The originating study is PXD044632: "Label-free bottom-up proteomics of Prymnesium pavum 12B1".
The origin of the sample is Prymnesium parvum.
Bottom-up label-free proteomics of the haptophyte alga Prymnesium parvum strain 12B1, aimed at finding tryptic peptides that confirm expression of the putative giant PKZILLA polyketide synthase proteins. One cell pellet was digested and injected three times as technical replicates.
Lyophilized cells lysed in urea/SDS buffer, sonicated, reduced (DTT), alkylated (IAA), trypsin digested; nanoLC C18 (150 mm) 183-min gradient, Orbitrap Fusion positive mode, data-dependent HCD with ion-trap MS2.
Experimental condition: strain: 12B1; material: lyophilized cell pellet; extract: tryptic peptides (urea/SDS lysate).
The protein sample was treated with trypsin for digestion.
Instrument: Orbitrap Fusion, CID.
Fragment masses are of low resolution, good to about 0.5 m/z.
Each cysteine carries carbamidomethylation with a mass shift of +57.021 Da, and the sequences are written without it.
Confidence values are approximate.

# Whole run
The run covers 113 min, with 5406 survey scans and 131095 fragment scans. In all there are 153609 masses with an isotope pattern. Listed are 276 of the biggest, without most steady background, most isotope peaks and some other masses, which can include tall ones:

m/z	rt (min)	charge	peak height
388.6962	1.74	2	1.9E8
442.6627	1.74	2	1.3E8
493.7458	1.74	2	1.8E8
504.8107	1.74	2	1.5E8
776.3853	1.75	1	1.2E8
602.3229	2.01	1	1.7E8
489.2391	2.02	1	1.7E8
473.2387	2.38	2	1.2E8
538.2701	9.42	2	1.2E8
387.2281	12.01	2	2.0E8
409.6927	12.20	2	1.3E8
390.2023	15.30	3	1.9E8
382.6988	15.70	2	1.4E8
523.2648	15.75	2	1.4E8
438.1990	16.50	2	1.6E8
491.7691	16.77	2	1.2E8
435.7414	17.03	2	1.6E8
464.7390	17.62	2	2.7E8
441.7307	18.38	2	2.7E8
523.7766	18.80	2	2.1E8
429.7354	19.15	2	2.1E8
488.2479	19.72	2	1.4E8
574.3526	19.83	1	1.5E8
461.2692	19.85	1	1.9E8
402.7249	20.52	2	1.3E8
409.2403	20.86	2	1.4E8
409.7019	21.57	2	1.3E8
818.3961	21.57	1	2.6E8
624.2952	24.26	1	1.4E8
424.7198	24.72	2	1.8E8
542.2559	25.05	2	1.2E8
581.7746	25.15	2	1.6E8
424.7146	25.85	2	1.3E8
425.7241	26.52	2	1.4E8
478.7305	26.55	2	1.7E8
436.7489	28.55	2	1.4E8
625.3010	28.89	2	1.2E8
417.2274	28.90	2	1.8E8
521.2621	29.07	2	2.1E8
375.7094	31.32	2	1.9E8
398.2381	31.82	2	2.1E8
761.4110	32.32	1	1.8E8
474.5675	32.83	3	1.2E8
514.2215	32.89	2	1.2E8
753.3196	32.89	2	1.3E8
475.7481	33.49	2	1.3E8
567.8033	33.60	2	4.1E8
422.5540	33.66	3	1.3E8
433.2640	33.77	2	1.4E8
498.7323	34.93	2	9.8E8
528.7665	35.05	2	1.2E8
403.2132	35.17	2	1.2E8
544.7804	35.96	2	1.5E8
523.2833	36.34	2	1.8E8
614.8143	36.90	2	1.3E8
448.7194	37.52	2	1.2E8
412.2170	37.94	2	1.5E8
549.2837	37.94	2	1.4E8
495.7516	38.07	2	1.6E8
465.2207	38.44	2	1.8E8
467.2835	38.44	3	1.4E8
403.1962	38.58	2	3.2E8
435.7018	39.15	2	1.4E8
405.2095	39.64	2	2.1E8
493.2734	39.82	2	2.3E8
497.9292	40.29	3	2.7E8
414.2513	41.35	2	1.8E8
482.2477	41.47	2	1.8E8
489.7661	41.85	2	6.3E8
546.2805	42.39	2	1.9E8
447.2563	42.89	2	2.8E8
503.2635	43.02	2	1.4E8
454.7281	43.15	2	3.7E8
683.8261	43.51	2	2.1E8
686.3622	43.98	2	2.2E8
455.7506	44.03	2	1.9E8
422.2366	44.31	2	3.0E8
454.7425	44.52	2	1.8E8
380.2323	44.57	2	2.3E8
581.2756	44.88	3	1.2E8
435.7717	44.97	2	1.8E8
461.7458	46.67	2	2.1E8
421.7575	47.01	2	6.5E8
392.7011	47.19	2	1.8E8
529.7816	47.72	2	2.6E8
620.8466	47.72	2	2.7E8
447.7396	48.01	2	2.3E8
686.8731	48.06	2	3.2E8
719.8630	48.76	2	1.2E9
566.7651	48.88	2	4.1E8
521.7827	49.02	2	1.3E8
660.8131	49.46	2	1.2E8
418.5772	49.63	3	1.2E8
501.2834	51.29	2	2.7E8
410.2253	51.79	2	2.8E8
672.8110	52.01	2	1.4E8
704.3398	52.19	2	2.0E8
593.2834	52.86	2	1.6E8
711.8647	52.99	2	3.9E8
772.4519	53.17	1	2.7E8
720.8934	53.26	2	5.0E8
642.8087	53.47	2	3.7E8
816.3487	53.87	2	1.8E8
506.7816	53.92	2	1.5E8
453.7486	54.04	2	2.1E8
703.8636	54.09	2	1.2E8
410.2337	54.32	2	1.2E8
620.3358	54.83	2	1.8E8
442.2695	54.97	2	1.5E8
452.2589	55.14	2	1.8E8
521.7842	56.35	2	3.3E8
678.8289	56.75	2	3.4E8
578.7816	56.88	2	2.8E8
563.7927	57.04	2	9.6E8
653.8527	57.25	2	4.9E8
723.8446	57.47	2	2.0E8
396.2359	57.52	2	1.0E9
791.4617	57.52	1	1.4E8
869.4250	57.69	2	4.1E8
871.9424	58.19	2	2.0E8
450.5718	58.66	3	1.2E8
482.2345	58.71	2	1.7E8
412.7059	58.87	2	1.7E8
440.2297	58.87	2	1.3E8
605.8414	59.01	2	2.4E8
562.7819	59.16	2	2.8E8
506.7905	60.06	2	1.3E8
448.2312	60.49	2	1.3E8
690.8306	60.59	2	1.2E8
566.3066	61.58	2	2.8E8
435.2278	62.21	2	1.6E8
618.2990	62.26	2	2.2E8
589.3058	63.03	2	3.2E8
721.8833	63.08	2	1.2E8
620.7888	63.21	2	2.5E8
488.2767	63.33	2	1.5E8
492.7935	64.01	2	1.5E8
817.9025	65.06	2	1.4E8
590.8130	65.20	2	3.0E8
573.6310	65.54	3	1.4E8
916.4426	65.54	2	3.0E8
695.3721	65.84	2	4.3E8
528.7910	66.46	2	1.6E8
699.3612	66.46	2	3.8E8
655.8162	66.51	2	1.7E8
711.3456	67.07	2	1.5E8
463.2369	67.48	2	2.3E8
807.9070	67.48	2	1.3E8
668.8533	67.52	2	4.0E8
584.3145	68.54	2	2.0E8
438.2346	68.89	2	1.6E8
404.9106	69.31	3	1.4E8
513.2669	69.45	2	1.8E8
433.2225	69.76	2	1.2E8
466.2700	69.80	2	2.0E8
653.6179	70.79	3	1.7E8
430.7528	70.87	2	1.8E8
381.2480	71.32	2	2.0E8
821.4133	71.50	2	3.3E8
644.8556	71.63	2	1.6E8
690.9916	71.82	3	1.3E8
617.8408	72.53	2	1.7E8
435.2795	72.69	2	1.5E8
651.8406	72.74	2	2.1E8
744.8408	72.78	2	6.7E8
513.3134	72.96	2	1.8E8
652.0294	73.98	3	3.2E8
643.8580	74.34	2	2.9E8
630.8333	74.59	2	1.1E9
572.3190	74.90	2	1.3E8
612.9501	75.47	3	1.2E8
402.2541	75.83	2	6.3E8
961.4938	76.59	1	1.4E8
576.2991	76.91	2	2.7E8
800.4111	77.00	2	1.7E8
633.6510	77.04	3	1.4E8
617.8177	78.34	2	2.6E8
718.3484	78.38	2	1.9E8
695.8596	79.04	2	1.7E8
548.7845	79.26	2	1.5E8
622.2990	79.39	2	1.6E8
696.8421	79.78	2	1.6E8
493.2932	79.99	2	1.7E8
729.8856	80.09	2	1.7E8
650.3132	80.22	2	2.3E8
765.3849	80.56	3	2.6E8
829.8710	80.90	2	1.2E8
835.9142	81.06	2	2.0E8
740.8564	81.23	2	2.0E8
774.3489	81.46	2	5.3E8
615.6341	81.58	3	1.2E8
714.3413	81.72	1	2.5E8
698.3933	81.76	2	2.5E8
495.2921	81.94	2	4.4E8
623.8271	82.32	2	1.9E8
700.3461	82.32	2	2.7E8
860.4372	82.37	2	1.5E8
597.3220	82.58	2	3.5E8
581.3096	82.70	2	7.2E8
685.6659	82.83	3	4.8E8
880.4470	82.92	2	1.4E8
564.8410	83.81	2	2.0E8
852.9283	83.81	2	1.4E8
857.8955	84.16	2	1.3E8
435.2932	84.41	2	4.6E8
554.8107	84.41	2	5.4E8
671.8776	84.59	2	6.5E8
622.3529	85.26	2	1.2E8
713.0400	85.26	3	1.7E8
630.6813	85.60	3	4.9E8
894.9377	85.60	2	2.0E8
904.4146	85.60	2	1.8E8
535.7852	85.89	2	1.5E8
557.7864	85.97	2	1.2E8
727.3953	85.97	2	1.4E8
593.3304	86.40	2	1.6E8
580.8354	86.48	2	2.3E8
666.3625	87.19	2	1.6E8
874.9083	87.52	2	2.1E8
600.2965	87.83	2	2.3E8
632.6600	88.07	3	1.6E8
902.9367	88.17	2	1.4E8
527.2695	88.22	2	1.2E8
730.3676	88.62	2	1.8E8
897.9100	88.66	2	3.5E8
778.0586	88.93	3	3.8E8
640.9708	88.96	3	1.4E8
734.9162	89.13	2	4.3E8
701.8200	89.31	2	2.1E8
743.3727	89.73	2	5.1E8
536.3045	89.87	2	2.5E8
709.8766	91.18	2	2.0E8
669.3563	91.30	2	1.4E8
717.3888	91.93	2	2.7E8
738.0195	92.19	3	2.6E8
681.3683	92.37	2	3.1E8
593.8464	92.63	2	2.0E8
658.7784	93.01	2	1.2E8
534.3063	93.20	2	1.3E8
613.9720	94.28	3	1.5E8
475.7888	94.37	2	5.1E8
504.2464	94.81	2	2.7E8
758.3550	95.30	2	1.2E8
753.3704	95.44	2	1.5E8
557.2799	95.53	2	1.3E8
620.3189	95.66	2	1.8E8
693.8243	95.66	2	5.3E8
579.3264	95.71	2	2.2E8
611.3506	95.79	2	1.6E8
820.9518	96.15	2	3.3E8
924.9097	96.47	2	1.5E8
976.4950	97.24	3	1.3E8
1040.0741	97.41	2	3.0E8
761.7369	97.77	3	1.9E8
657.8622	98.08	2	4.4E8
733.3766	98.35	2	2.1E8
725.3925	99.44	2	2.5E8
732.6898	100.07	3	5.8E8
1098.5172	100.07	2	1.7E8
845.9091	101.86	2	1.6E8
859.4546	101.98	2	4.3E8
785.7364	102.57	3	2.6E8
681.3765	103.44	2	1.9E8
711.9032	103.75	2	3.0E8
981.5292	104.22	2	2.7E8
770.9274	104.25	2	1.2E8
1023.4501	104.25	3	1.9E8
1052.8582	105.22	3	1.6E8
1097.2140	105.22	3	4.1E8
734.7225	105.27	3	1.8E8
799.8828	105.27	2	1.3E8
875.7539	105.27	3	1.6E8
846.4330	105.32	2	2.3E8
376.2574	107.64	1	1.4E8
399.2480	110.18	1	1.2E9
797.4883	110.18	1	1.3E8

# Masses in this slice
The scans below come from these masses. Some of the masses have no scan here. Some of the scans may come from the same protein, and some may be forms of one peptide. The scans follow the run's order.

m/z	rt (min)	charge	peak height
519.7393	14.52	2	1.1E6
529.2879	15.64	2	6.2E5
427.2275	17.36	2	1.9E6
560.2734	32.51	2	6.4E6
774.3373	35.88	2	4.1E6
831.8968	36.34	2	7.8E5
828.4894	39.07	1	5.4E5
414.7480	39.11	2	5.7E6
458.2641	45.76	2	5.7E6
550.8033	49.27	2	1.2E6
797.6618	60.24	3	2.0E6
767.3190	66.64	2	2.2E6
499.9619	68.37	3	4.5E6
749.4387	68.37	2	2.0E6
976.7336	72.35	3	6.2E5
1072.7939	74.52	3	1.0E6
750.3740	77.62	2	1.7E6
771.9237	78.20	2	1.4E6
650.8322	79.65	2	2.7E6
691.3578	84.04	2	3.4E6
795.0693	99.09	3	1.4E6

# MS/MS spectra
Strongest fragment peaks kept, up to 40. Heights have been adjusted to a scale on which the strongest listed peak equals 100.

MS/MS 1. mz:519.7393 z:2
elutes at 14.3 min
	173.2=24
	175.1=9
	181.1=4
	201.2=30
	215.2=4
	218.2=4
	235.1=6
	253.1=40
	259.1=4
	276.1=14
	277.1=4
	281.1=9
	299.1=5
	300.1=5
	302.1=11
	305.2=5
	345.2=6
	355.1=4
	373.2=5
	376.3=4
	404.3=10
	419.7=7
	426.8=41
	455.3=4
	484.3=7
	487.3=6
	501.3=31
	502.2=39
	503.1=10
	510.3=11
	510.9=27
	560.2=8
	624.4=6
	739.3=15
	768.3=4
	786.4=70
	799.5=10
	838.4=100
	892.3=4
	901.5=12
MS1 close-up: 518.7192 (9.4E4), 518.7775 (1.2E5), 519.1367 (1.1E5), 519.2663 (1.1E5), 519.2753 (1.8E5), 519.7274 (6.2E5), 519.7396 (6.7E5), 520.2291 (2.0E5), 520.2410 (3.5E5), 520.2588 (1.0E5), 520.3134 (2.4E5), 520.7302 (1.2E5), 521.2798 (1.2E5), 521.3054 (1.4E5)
Marked peaks:
838.4  y7
502.2  b5
201.2  b2
510.9  p-18(2+)
173.2  a2
739.3  y6
276.1  y2
503.1  b5 13C
484.3  b5-18
419.7  y7(2+)
624.4  y5
300.1  b3
892.3  b8
259.1  y2-17
Ranking:
  TVVDSCTEK, probability 99%
Source protein: BolA-like protein (AB1Y20_020779, A0AB34JYD5)

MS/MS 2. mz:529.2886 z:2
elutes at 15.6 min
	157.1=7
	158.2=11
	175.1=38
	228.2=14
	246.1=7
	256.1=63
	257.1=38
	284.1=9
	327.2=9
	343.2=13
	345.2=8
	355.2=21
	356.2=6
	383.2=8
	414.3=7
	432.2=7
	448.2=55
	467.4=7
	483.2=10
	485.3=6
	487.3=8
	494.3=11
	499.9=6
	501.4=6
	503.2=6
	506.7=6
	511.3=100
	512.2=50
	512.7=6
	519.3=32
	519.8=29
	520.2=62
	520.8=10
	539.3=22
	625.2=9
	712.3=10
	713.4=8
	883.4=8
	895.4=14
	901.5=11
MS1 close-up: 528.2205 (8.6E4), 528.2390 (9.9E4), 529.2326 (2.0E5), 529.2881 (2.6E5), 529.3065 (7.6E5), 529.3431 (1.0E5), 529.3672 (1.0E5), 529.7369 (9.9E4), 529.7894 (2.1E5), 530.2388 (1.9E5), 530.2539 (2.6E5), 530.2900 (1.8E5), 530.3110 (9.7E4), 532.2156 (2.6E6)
Marked peaks:
256.1  y2-18
520.2  p-18(2+)
175.1  y1
519.3  y5
539.3  b5
343.2  y3-18
158.2  y1-17
901.5  y9
883.4  b9
432.2  y4
157.1  y1-18
414.3  y4-18
501.4  y5-18
Ranking:
  RPAVDSASVR, probability 75%
Source protein: C2 domain-containing protein (AB1Y20_001350, A0AB34KB62), if the peptide is right

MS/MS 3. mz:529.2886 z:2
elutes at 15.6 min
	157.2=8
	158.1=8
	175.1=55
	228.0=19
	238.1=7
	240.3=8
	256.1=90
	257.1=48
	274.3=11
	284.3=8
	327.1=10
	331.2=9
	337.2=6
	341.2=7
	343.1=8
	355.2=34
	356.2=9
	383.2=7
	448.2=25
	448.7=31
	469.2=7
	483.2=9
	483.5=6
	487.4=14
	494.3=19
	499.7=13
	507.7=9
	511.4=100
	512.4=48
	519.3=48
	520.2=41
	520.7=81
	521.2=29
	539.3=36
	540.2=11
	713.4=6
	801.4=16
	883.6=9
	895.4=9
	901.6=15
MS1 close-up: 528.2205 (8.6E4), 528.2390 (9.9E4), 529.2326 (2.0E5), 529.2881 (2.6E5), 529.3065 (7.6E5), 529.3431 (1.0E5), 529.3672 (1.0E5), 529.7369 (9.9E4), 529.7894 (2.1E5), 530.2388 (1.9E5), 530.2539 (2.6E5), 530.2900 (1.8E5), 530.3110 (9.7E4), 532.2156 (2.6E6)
Marked peaks:
256.1  y2-18
520.7  p-18(2+)
175.1  y1
519.3  y5
539.3  b5
901.6  y9
274.3  y2
540.2  b5 13C
883.6  b9
158.1  y1-17
157.2  y1-18
343.1  y3-18
Ranking:
  RPAVDSASVR, probability 70%
Source protein: C2 domain-containing protein (AB1Y20_001350, A0AB34KB62), if the peptide is right

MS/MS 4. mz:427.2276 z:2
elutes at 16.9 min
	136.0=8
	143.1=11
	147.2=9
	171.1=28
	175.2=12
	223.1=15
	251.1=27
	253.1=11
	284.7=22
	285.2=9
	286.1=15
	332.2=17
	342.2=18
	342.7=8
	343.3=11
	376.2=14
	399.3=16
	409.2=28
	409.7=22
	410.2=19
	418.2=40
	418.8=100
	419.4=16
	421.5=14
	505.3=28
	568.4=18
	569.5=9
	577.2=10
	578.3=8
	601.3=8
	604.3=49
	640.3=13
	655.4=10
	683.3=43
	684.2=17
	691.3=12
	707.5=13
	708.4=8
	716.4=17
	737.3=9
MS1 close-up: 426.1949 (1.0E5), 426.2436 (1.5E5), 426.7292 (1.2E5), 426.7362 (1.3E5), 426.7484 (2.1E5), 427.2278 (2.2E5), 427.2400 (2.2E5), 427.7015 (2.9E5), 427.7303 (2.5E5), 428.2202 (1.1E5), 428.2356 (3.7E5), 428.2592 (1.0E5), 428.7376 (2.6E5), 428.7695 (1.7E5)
Marked peaks:
683.3  y6
418.2  p-18(2+)
171.1  b2
342.2  b4
684.2  y6 13C
707.5  b7
143.1  a2
147.2  y1
285.2  b3
Ranking:
  LGNGHVEK, probability 95%
Source protein: Fibrous sheath-interacting protein 1 (AB1Y20_023229, A0AB34JDA4)

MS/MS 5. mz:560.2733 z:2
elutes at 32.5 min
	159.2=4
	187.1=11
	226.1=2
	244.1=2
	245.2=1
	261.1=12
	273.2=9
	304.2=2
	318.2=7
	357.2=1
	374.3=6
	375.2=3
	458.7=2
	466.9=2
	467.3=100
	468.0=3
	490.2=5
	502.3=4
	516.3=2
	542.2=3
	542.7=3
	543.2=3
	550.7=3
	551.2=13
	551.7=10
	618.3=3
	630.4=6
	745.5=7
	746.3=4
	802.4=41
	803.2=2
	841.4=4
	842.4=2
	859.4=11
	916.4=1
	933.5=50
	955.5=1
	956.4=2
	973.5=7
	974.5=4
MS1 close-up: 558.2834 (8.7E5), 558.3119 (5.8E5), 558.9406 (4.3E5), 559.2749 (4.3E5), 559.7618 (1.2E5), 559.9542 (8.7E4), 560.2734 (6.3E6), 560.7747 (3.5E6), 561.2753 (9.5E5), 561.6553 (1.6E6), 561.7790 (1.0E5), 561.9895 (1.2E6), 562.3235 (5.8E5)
Marked peaks:
467.3  y8(2+)
933.5  y8
802.4  y7
551.2  p-18(2+)
261.1  y2
187.1  b2
859.4  b8
745.5  y6
973.5  b9
318.2  b3
630.4  y5
374.3  y3
490.2  b5
159.2  a2
974.5  b9 13C
502.3  y4
841.4  b8-18
746.3  b7
618.3  b6
375.2  b4
803.2  y7 13C
956.4  b9-17
244.1  y2-17
916.4  y8-17
955.5  b9-18
Ranking:
  SVMGDQQLNK, probability 99%
Source protein: EF-hand domain-containing protein (AB1Y20_003439, A0AB34JBP1)

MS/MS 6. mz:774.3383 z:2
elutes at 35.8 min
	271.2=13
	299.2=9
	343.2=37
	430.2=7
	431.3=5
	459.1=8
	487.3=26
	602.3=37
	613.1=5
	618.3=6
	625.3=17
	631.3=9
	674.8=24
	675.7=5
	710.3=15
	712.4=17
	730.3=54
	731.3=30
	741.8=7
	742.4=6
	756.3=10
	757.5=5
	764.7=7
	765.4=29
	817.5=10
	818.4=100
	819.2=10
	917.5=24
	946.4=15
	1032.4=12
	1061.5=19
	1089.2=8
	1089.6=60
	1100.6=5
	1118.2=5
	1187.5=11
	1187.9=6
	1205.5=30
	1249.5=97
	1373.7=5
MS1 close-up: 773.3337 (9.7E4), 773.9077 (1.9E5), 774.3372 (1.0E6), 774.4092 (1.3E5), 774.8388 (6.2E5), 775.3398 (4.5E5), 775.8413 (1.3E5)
Marked peaks:
818.4  y8
1249.5  y12
1089.6  y11
730.3  b8
602.3  y6
343.2  y3
1205.5  b13
765.4  p-18(2+)
487.3  y5
917.5  y9
674.8  y13(2+)
1061.5  b11
712.4  b8-18
625.3  y12(2+)
946.4  b10
710.3  y14(2+)
271.2  a4
1032.4  y10
1187.5  b13-18
819.2  y8 13C
817.5  b9
631.3  b7
299.2  b4
459.1  b5 or y9(2+)
430.2  y4
1100.6  b12-18
1373.7  b15
613.1  b7-18
Ranking:
  GAAVCGDVSEDGSPAR, probability 99%
Source protein: Profilin (AB1Y20_006417, A0AB34ICQ2)

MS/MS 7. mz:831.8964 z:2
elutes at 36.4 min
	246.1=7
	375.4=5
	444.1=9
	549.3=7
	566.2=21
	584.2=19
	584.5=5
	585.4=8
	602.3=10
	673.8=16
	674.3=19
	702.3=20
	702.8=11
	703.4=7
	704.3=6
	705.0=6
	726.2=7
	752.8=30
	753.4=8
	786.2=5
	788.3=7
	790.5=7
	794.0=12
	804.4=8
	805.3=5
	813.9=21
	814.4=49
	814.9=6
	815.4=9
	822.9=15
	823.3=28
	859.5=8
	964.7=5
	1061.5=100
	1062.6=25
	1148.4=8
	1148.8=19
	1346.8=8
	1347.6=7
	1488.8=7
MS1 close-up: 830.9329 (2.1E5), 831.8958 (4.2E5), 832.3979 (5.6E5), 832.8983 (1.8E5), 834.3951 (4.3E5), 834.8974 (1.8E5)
Marked peaks:
1061.5  y10
752.8  y15(2+)
1062.6  y10 13C
702.3  y14(2+)
1148.8  y11
584.2  b7-18
673.8  y13(2+)
822.9  p-18(2+)
602.3  b7
1346.8  y13
859.5  y8-18
1347.6  y13 13C
788.3  y16(2+)
790.5  y7
1488.8  b16
246.1  y2
375.4  y3
964.7  y9
786.2  b9
Ranking:
  SATGPTSPSSSSQLEAR, probability 99%
Source protein: Uncharacterized protein (AB1Y20_020256, A0AB34JWE5)

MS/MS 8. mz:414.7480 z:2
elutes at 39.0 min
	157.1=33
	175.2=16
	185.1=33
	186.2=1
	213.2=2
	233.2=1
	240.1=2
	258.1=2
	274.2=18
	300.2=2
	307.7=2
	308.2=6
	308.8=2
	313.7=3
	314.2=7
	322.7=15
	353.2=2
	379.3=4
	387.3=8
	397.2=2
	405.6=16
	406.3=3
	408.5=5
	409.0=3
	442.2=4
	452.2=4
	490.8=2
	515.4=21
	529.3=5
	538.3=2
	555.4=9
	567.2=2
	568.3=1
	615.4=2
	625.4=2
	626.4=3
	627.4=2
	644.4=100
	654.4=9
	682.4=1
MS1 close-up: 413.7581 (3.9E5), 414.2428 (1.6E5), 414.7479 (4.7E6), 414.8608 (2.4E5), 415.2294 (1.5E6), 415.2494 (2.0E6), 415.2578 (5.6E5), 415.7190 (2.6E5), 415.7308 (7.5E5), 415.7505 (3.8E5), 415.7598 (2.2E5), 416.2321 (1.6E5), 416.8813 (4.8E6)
Marked peaks:
644.4  y5
185.1  b2
157.1  a2 or y1-18
515.4  y4
274.2  y2
175.2  y1
405.6  p-18(2+)
322.7  y5(2+)
555.4  b5
654.4  b6
387.3  y3
314.2  b3
379.3  y6(2+)
442.2  b4
538.3  b5-17
Ranking:
  AIEQIVR, probability 90%
Source protein: Translation initiation factor IF2/IF5 domain-containing protein (AB1Y20_003655, A0AB34J7V1)

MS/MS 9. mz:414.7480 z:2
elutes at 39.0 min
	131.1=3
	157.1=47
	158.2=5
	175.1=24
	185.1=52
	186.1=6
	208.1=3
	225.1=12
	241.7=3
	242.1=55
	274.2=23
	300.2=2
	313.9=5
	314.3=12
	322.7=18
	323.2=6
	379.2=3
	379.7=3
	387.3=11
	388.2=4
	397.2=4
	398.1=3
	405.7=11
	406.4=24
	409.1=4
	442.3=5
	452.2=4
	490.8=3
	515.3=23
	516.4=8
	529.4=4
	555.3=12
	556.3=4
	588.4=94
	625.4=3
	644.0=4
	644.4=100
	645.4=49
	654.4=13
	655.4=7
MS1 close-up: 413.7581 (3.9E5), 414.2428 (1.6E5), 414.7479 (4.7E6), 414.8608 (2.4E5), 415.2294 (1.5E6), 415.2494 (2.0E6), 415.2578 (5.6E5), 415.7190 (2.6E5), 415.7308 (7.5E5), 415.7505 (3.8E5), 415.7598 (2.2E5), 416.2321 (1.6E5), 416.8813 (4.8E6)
Same precursor as scan 8 and at about the same time. Recurring here: that scan's b6, y1, y2, y3, y4, y5, y5(2+) and y6(2+).
Marked peaks:
644.4  y5
185.1  b2
645.4  y5 13C
157.1  a2
175.1  y1
515.3  y4
274.2  y2
322.7  y5(2+)
654.4  b6
555.3  b5
314.3  b3
387.3  y3
405.7  p-18(2+)
516.4  y4 13C
655.4  b6 13C
442.3  b4
556.3  b5 13C
388.2  y3 13C
379.2  y6(2+)
Ranking:
  AIEQIVR, probability 90%
Source protein: Translation initiation factor IF2/IF5 domain-containing protein (AB1Y20_003655, A0AB34J7V1)

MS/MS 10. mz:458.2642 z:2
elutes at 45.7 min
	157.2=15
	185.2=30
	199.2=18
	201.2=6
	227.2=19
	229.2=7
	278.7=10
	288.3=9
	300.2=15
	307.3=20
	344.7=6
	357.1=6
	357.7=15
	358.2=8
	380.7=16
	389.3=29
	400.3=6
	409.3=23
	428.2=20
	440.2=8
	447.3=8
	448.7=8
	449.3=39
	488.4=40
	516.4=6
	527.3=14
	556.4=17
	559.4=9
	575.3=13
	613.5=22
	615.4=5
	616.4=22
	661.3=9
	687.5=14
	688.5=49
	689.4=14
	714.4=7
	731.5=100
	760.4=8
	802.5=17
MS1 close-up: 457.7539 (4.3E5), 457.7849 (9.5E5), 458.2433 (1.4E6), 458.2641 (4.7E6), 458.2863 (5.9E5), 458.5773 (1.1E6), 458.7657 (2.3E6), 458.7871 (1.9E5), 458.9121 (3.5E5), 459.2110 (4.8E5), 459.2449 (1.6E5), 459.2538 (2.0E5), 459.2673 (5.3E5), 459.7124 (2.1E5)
Marked peaks:
731.5  y7
488.4  y4
449.3  p-18(2+)
185.2  b2
389.3  y3
616.4  y6
428.2  b5
802.5  y8
300.2  b3
157.2  a2 or y1-18
527.3  b6
559.4  y5
288.3  y2
714.4  y7-17
400.3  a5
357.1  b4
Ranking:
  LADGAVTLR, probability 99%
Source protein: Profilin (AB1Y20_006417, A0AB34ICQ2)

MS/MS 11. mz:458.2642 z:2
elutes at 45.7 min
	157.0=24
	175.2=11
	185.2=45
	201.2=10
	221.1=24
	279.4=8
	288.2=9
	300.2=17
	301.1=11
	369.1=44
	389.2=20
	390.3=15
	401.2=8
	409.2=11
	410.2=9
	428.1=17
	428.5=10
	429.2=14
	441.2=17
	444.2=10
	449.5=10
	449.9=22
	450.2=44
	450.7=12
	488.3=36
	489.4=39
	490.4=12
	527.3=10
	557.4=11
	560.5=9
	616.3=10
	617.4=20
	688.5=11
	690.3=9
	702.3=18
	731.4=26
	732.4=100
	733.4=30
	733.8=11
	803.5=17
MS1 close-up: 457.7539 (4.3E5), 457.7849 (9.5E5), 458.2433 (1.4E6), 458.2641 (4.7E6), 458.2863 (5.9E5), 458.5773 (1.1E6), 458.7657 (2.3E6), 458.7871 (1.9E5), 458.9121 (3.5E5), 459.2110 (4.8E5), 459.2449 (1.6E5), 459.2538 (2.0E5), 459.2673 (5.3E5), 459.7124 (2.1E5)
The same precursor as scan 10 and at about the same time. The peaks in common include that scan's b3, b5, b6, y2, y3, y4, y6 and y7.
Marked peaks:
185.2  b2
450.2  p-17(2+)
488.3  y4
731.4  y7
157.0  a2 or y1-18
389.2  y3
300.2  b3
428.1  b5
175.2  y1
449.5  p-18(2+)
616.3  y6
527.3  b6
288.2  y2
Ranking:
  LADGAVTLR, probability 95%
Source protein: Profilin (AB1Y20_006417, A0AB34ICQ2)

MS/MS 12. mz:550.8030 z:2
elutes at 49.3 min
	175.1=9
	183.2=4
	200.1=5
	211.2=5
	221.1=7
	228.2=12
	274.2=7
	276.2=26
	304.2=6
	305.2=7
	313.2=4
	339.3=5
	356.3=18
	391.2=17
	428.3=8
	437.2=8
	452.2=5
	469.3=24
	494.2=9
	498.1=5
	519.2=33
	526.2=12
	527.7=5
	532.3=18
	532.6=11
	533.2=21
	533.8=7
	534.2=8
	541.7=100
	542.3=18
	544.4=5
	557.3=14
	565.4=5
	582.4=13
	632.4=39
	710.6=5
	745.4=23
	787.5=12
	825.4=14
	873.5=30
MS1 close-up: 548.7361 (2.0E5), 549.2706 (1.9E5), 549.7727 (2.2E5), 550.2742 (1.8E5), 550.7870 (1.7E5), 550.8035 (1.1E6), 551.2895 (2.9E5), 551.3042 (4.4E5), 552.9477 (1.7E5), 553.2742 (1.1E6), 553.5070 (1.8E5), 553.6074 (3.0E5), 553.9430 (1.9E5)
Marked peaks:
541.7  p-18(2+)
632.4  y5
519.2  y4
873.5  y7
276.2  y2
469.3  b4
745.4  y6
356.3  b3
391.2  y3
825.4  b7
582.4  b5
228.2  b2
175.1  y1
437.2  y7(2+)
428.3  y7-18(2+)
565.4  b5-17
452.2  b4-17
211.2  b2-17
200.1  a2
710.6  b6
339.3  b3-17
Ranking:
  LNQLLQDTR, probability 99%
Source protein: Protein kinase domain-containing protein (AB1Y20_022343, A0AB34JJB5)

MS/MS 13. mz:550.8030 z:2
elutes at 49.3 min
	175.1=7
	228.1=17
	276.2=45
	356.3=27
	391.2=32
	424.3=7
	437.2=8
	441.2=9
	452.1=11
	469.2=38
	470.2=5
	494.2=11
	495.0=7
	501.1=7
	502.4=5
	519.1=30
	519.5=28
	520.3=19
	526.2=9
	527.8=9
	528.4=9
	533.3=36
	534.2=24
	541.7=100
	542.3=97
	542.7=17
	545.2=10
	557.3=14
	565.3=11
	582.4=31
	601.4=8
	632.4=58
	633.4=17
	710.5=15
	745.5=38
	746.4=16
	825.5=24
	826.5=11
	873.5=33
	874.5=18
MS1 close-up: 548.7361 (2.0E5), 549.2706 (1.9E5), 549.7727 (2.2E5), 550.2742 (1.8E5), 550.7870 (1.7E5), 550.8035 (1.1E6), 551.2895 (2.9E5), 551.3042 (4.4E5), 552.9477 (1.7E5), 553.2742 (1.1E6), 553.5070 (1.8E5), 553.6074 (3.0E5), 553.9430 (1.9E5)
The same precursor as scan 12 and at about the same time. Shared peaks include that scan's y1, y2, y3, y4, y5, y6, y7 and y7(2+).
Marked peaks:
541.7  p-18(2+)
632.4  y5
276.2  y2
745.5  y6
469.2  b4
873.5  y7
391.2  y3
582.4  b5
519.1  y4
356.3  b3
825.5  b7
874.5  y7 13C
228.1  b2
633.4  y5 13C
746.4  y6 13C
710.5  b6
565.3  b5-17
494.2  y8(2+)
826.5  b7 13C
437.2  y7(2+)
175.1  y1
470.2  b4 13C
502.4  y4-17
Ranking:
  LNQLLQDTR, probability 99%
Source protein: Protein kinase domain-containing protein (AB1Y20_022343, A0AB34JJB5)

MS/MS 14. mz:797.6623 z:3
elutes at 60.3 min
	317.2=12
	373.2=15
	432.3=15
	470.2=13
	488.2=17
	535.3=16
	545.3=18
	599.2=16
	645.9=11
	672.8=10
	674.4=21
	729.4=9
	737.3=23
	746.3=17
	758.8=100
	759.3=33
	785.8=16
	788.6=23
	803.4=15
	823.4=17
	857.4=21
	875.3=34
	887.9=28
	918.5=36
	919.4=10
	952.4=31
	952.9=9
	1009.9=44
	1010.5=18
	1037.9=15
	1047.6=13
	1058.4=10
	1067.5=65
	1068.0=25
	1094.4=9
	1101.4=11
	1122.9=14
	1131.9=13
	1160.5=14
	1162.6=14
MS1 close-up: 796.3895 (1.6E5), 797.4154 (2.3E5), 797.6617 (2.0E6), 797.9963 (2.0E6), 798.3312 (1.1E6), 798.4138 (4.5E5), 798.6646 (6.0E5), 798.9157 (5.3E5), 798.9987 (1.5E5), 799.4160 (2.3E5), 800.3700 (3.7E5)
Marked peaks:
758.8  y13(2+)
1067.5  y18(2+)
1009.9  y17(2+)
918.5  y8
875.3  b8
952.4  y16(2+)
887.9  y15(2+)
737.3  b13(2+)
857.4  b8-18
674.4  y6
545.3  y5
488.2  b5
823.4  y14(2+)
746.3  b7
599.2  b6-18
803.4  y7
373.2  b4
432.3  y4
1037.9  b18(2+)
1160.5  y20(2+)
1162.6  y10
1122.9  b20(2+)
1131.9  y19(2+)
1047.6  y9
470.2  b5-18
317.2  y3
1101.4  b10
645.9  y11(2+)
672.8  b12(2+)
919.4  y8 13C
1094.4  b19(2+)
Ranking:
  AGEDDEEEPEKDEDEELDLGK, probability 99%
Source protein: Translation initiation factor IF2/IF5 domain-containing protein (AB1Y20_003655, A0AB34J7V1)

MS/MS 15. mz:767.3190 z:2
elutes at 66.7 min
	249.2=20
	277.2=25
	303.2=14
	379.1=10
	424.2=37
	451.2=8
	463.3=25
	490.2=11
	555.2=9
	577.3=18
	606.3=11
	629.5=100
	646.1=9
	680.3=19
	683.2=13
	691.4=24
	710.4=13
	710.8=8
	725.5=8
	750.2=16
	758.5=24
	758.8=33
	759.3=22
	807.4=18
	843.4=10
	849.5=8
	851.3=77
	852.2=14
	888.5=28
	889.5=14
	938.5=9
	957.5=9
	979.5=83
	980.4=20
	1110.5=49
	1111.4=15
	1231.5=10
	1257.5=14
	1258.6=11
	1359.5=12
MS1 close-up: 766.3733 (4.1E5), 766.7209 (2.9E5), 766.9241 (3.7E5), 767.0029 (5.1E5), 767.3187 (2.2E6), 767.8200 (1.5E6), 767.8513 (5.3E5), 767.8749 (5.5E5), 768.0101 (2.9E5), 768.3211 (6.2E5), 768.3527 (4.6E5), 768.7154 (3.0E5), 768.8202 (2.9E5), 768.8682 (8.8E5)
Marked peaks:
629.5  y10(2+)
979.5  y8
851.3  y7
1110.5  y9
424.2  b3
463.3  y4
277.2  b2
691.4  y6
758.5  p-18(2+)
980.4  y8 13C
249.2  a2
577.3  y5
1111.4  y9 13C
303.2  y3
852.2  y7 13C
1257.5  y10
683.2  b5
1359.5  b11
1258.6  y10 13C
490.2  y8(2+)
843.4  b6
1231.5  b9
555.2  b4
957.5  b7
710.8  y11(2+)
Ranking:
  LYFMQCNNCGAR, probability 99%
Source protein: Translation initiation factor IF2/IF5 domain-containing protein (AB1Y20_003655, A0AB34J7V1)

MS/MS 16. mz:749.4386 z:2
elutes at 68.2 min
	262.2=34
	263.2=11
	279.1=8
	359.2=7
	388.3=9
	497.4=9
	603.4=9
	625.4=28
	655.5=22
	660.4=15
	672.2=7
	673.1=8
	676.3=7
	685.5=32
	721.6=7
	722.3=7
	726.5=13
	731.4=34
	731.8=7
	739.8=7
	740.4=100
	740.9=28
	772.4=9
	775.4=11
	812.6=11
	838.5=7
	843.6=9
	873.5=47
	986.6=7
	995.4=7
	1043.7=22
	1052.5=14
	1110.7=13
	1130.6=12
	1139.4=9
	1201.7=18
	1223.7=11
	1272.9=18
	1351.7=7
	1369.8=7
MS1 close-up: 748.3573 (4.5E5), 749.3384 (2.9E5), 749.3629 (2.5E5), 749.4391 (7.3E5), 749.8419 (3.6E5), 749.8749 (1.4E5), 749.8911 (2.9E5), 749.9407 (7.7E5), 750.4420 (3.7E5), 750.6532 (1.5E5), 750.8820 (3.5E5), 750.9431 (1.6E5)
Marked peaks:
740.4  p-18(2+)
873.5  y9
685.5  y15(2+)
625.4  b7
655.5  y7
1043.7  y11
1201.7  y13
1272.9  y14
1110.7  b12
726.5  y8
1130.6  y12
1223.7  b13
843.6  b9
772.4  b8
388.3  y4
279.1  b3-18
986.6  y10
1369.8  y15
Ranking:
  KPAASGIFAPAVIGAK, probability 99%
Source protein: EF-hand domain-containing protein (AB1Y20_003439, A0AB34JBP1)

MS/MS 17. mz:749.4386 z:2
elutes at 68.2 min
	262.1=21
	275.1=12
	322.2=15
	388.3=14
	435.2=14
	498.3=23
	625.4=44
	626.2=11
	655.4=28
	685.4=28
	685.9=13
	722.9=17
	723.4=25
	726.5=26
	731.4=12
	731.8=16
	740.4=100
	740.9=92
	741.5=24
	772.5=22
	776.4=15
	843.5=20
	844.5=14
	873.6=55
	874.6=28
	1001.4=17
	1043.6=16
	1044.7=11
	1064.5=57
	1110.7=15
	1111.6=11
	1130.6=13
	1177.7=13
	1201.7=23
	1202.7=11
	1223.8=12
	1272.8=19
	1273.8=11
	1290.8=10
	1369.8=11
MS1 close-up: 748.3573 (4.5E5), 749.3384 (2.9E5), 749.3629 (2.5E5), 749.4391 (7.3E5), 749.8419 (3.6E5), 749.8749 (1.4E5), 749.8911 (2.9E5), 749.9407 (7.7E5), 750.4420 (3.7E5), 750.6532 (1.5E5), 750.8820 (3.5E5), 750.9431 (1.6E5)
The same precursor as scan 16 and at about the same time. Shared peaks include that scan's y8, y9, y11, y12, y13, y14, y15 and y15(2+).
Marked peaks:
740.4  p-18(2+)
873.6  y9
625.4  b7
874.6  y9 13C
685.4  y15(2+)
655.4  y7
726.5  y8
1201.7  y13
772.5  b8
843.5  b9
1272.8  y14
1043.6  y11
1110.7  b12
388.3  y4
1130.6  y12
1223.8  b13
275.1  y3
1111.6  b12 13C
1273.8  y14 13C
1044.7  y11 13C
626.2  b7 13C
1202.7  y13 13C
1369.8  y15
Ranking:
  KPAASGIFAPAVIGAK, probability 99%
Source protein: EF-hand domain-containing protein (AB1Y20_003439, A0AB34JBP1)

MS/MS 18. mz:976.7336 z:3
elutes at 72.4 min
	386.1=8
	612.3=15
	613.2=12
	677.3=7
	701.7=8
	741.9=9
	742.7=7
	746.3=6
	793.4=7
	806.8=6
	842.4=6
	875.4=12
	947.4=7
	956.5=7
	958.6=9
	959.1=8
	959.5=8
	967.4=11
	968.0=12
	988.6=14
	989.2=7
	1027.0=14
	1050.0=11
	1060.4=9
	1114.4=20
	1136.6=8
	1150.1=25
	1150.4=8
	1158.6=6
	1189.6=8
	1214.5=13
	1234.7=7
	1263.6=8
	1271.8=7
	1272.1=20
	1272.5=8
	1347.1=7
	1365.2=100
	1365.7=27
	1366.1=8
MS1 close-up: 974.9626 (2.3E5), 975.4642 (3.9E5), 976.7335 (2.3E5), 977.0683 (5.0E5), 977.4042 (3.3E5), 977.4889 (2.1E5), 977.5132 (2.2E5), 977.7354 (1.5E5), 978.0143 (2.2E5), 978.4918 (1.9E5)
Marked peaks:
1365.2  y24(2+)
1150.1  y20(2+)
1272.1  y22(2+)
1114.4  y19(2+)
612.3  b6-18
1214.5  y21(2+)
1050.0  y18(2+)
967.4  y8
1060.4  b10
741.9  y12(2+)
386.1  b4
677.3  y11(2+)
806.8  y13(2+)
Ranking:
  AQGEDEAEDDGEAEEQEEETLDFSKK, probability 90%
Source protein: Translation initiation factor IF2/IF5 domain-containing protein (AB1Y20_003655, A0AB34J7V1)

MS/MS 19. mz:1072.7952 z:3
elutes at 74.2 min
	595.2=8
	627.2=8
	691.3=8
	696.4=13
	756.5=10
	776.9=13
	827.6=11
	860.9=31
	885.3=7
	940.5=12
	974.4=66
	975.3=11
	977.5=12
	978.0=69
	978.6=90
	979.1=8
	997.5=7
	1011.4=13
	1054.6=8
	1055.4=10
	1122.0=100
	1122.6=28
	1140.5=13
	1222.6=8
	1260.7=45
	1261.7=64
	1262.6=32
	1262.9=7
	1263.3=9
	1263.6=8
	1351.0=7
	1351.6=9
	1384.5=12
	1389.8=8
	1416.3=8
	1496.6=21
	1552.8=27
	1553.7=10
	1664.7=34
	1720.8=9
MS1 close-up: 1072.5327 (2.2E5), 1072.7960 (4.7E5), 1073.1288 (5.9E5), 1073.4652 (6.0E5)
Marked peaks:
1122.0  y21(2+)
974.4  b9
1260.7  b24(2+)
1664.7  b16
860.9  y16(2+)
1552.8  y14
1496.6  b14
696.4  y6
776.9  y14(2+)
1011.4  y9
1140.5  y10
940.5  y8
1384.5  y12
975.3  b9 13C
1553.7  y14 13C
1351.6  y25(2+)
1720.8  y16
627.2  b6-18
885.3  b8-18
Ranking:
  AGEEEEEEAPPKAEPAPAEDEADELDFSSK, probability 90%
Source protein: Translation initiation factor IF2/IF5 domain-containing protein (AB1Y20_003655, A0AB34J7V1)

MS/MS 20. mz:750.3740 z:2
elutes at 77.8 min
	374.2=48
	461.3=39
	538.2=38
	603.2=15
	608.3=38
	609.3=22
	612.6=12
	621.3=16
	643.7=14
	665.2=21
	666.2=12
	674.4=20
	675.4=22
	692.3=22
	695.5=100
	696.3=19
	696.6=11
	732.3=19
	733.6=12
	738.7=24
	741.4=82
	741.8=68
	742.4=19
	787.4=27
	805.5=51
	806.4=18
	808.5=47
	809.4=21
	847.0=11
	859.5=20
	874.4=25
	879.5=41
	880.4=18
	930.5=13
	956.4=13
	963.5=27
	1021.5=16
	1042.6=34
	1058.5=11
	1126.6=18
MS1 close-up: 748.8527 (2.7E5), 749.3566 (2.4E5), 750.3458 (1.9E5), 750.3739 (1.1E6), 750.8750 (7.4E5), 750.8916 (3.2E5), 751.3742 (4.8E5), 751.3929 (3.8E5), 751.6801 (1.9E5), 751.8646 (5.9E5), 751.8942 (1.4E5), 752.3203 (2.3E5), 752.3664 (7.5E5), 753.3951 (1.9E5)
Marked peaks:
695.5  y7
741.4  p-18(2+)
805.5  b8
374.2  y4
808.5  y8
879.5  y9
461.3  y5
608.3  y6
1042.6  y10
787.4  b8-18
874.4  b9-18
692.3  b7
809.4  y8 13C
674.4  b7-18
696.3  y7 13C
880.4  y9 13C
1126.6  b11
806.4  b8 13C
621.3  b6
1021.5  b10-18
Ranking:
  VATGEYALSFSGAAR, probability 99%
Source protein: Profilin (AB1Y20_006417, A0AB34ICQ2)

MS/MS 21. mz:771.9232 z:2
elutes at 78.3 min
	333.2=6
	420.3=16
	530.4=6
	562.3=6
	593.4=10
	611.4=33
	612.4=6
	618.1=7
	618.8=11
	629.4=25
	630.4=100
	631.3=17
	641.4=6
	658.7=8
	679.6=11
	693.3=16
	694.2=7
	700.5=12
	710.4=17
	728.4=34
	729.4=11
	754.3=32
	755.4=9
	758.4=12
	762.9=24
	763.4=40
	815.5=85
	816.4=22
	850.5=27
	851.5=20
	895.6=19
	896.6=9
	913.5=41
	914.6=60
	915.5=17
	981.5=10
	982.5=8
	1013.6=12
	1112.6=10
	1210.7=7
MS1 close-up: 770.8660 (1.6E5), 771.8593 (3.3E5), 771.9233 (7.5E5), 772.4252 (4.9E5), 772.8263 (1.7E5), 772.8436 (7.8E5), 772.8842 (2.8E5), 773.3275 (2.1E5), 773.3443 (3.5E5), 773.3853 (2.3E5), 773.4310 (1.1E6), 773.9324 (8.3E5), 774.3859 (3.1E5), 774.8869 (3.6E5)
Marked peaks:
630.4  y6
815.5  y8
914.6  y9
913.5  b9
728.4  b7
611.4  b6-18
629.4  b6
762.9  p-18(2+)
816.4  y8 13C
895.6  b9-18
631.3  y6 13C
915.5  y9 13C
710.4  b7-18
420.3  y4
1013.6  y10
700.5  a7
758.4  y7
729.4  b7 13C
896.6  b9-18 13C
1210.7  b12
333.2  y3
530.4  b5
Ranking:
  LLTDSVVGQPLSSAR, probability 99%
Source protein: Serine/threonine-protein phosphatase 2A activator (AB1Y20_012904, A0AB34ILN6)

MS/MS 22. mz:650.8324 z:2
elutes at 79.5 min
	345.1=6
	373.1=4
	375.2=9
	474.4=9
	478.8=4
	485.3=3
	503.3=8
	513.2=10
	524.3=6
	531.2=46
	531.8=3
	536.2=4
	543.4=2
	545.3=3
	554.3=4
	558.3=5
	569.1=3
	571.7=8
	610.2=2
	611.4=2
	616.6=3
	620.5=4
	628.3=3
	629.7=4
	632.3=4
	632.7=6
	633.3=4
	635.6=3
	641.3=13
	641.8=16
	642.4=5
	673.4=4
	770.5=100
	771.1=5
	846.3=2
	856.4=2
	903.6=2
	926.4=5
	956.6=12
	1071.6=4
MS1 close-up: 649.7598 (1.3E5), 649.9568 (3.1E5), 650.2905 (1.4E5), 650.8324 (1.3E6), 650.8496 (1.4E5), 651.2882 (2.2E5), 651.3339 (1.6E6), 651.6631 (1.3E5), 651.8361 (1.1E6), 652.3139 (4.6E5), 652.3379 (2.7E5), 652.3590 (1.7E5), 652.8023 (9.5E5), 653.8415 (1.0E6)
Marked peaks:
770.5  y7
531.2  b5
641.8  p-18(2+)
956.6  y8
513.2  b5-18
375.2  y3
474.4  y4
503.3  a5
345.1  b4
926.4  b9
1071.6  y9
673.4  y6
478.8  y8(2+)
628.3  b6
610.2  b6-18
Ranking:
  SAADWPAQVSLR, probability 99%
Source protein: Profilin (AB1Y20_006417, A0AB34ICQ2)

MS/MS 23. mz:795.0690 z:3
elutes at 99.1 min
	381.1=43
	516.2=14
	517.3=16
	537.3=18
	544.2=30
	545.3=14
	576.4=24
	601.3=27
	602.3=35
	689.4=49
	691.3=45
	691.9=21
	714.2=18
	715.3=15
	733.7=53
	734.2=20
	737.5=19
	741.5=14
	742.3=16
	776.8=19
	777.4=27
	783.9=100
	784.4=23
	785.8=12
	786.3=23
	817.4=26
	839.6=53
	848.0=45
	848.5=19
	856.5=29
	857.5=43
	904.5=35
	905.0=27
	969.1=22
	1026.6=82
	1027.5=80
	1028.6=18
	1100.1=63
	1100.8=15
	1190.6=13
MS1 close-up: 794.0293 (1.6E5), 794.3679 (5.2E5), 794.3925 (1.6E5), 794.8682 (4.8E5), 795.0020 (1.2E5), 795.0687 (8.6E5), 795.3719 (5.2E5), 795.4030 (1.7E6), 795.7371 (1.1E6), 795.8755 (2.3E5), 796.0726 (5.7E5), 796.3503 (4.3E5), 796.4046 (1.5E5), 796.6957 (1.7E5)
Marked peaks:
783.9  y15(2+)
1026.6  y19(2+)
1100.1  y20(2+)
733.7  b14(2+) or y20(3+)
689.4  b6
848.0  y16(2+)
691.3  y13(2+)
904.5  y17(2+)
856.5  b8-18
817.4  b7
576.4  b5
969.1  y18(2+)
Ranking:
  AIFDEIQGQGGNVHAVDQMILK, probability 90%
Source protein: BolA-like protein (AB1Y20_020779, A0AB34JYD5)

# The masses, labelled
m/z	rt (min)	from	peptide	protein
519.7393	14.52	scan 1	TVVDSCTEK	BolA-like protein (A0AB34JYD5)
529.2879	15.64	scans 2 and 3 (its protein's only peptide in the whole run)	RPAVDSASVR (uncertain)	C2 domain-containing protein (A0AB34KB62), if the peptide is right (rests on one peptide)
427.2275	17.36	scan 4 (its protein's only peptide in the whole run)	LGNGHVEK	Fibrous sheath-interacting protein 1 (A0AB34JDA4) (rests on one peptide)
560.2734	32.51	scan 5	SVMGDQQLNK	EF-hand domain-containing protein (A0AB34JBP1)
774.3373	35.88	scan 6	GAAVCGDVSEDGSPAR	Profilin (A0AB34ICQ2)
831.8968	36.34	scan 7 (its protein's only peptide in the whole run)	SATGPTSPSSSSQLEAR	Uncharacterized protein (A0AB34JWE5) (rests on one peptide)
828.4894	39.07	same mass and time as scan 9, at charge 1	AIEQIVR	Translation initiation factor IF2/IF5 domain-containing protein (A0AB34J7V1)
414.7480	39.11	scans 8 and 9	AIEQIVR	Translation initiation factor IF2/IF5 domain-containing protein (A0AB34J7V1)
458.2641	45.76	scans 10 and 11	LADGAVTLR	Profilin (A0AB34ICQ2)
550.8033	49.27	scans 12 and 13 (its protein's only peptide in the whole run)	LNQLLQDTR	Protein kinase domain-containing protein (A0AB34JJB5) (rests on one peptide)
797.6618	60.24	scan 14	AGEDDEEEPEKDEDEELDLGK	Translation initiation factor IF2/IF5 domain-containing protein (A0AB34J7V1)
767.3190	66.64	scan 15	LYFMQCNNCGAR	Translation initiation factor IF2/IF5 domain-containing protein (A0AB34J7V1)
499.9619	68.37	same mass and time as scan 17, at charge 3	KPAASGIFAPAVIGAK	EF-hand domain-containing protein (A0AB34JBP1)
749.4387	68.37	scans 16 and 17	KPAASGIFAPAVIGAK	EF-hand domain-containing protein (A0AB34JBP1)
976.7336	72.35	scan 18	AQGEDEAEDDGEAEEQEEETLDFSKK	Translation initiation factor IF2/IF5 domain-containing protein (A0AB34J7V1)
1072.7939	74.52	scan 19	AGEEEEEEAPPKAEPAPAEDEADELDFSSK	Translation initiation factor IF2/IF5 domain-containing protein (A0AB34J7V1)
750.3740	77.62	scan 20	VATGEYALSFSGAAR	Profilin (A0AB34ICQ2)
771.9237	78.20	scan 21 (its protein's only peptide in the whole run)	LLTDSVVGQPLSSAR	Serine/threonine-protein phosphatase 2A activator (A0AB34ILN6) (rests on one peptide)
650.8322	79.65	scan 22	SAADWPAQVSLR	Profilin (A0AB34ICQ2)
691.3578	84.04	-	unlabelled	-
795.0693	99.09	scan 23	AIFDEIQGQGGNVHAVDQMILK	BolA-like protein (A0AB34JYD5)

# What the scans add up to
- Scans 1 and 23: 2 peptides of BolA-like protein (AB1Y20_020779, A0AB34JYD5). These scans cover residues 39-47 and 95-116 of its 124 residues.
- Scans 5, 16 and 17: 2 peptides of EF-hand domain-containing protein (AB1Y20_003439, A0AB34JBP1). These scans cover residues 141-166 of its 280 residues.
- Scans 6, 10, 11, 20 and 22: 4 peptides of Profilin (AB1Y20_006417, A0AB34ICQ2). These scans cover residues 33-44, 83-91, 105-120 and 129-143 of its 197 residues.
- Scans 8, 9, 14, 15, 18 and 19: 5 peptides of Translation initiation factor IF2/IF5 domain-containing protein (AB1Y20_003655, A0AB34J7V1). These scans cover residues 54-83, 92-117, 126-146, 296-302 and 327-338 of its 362 residues.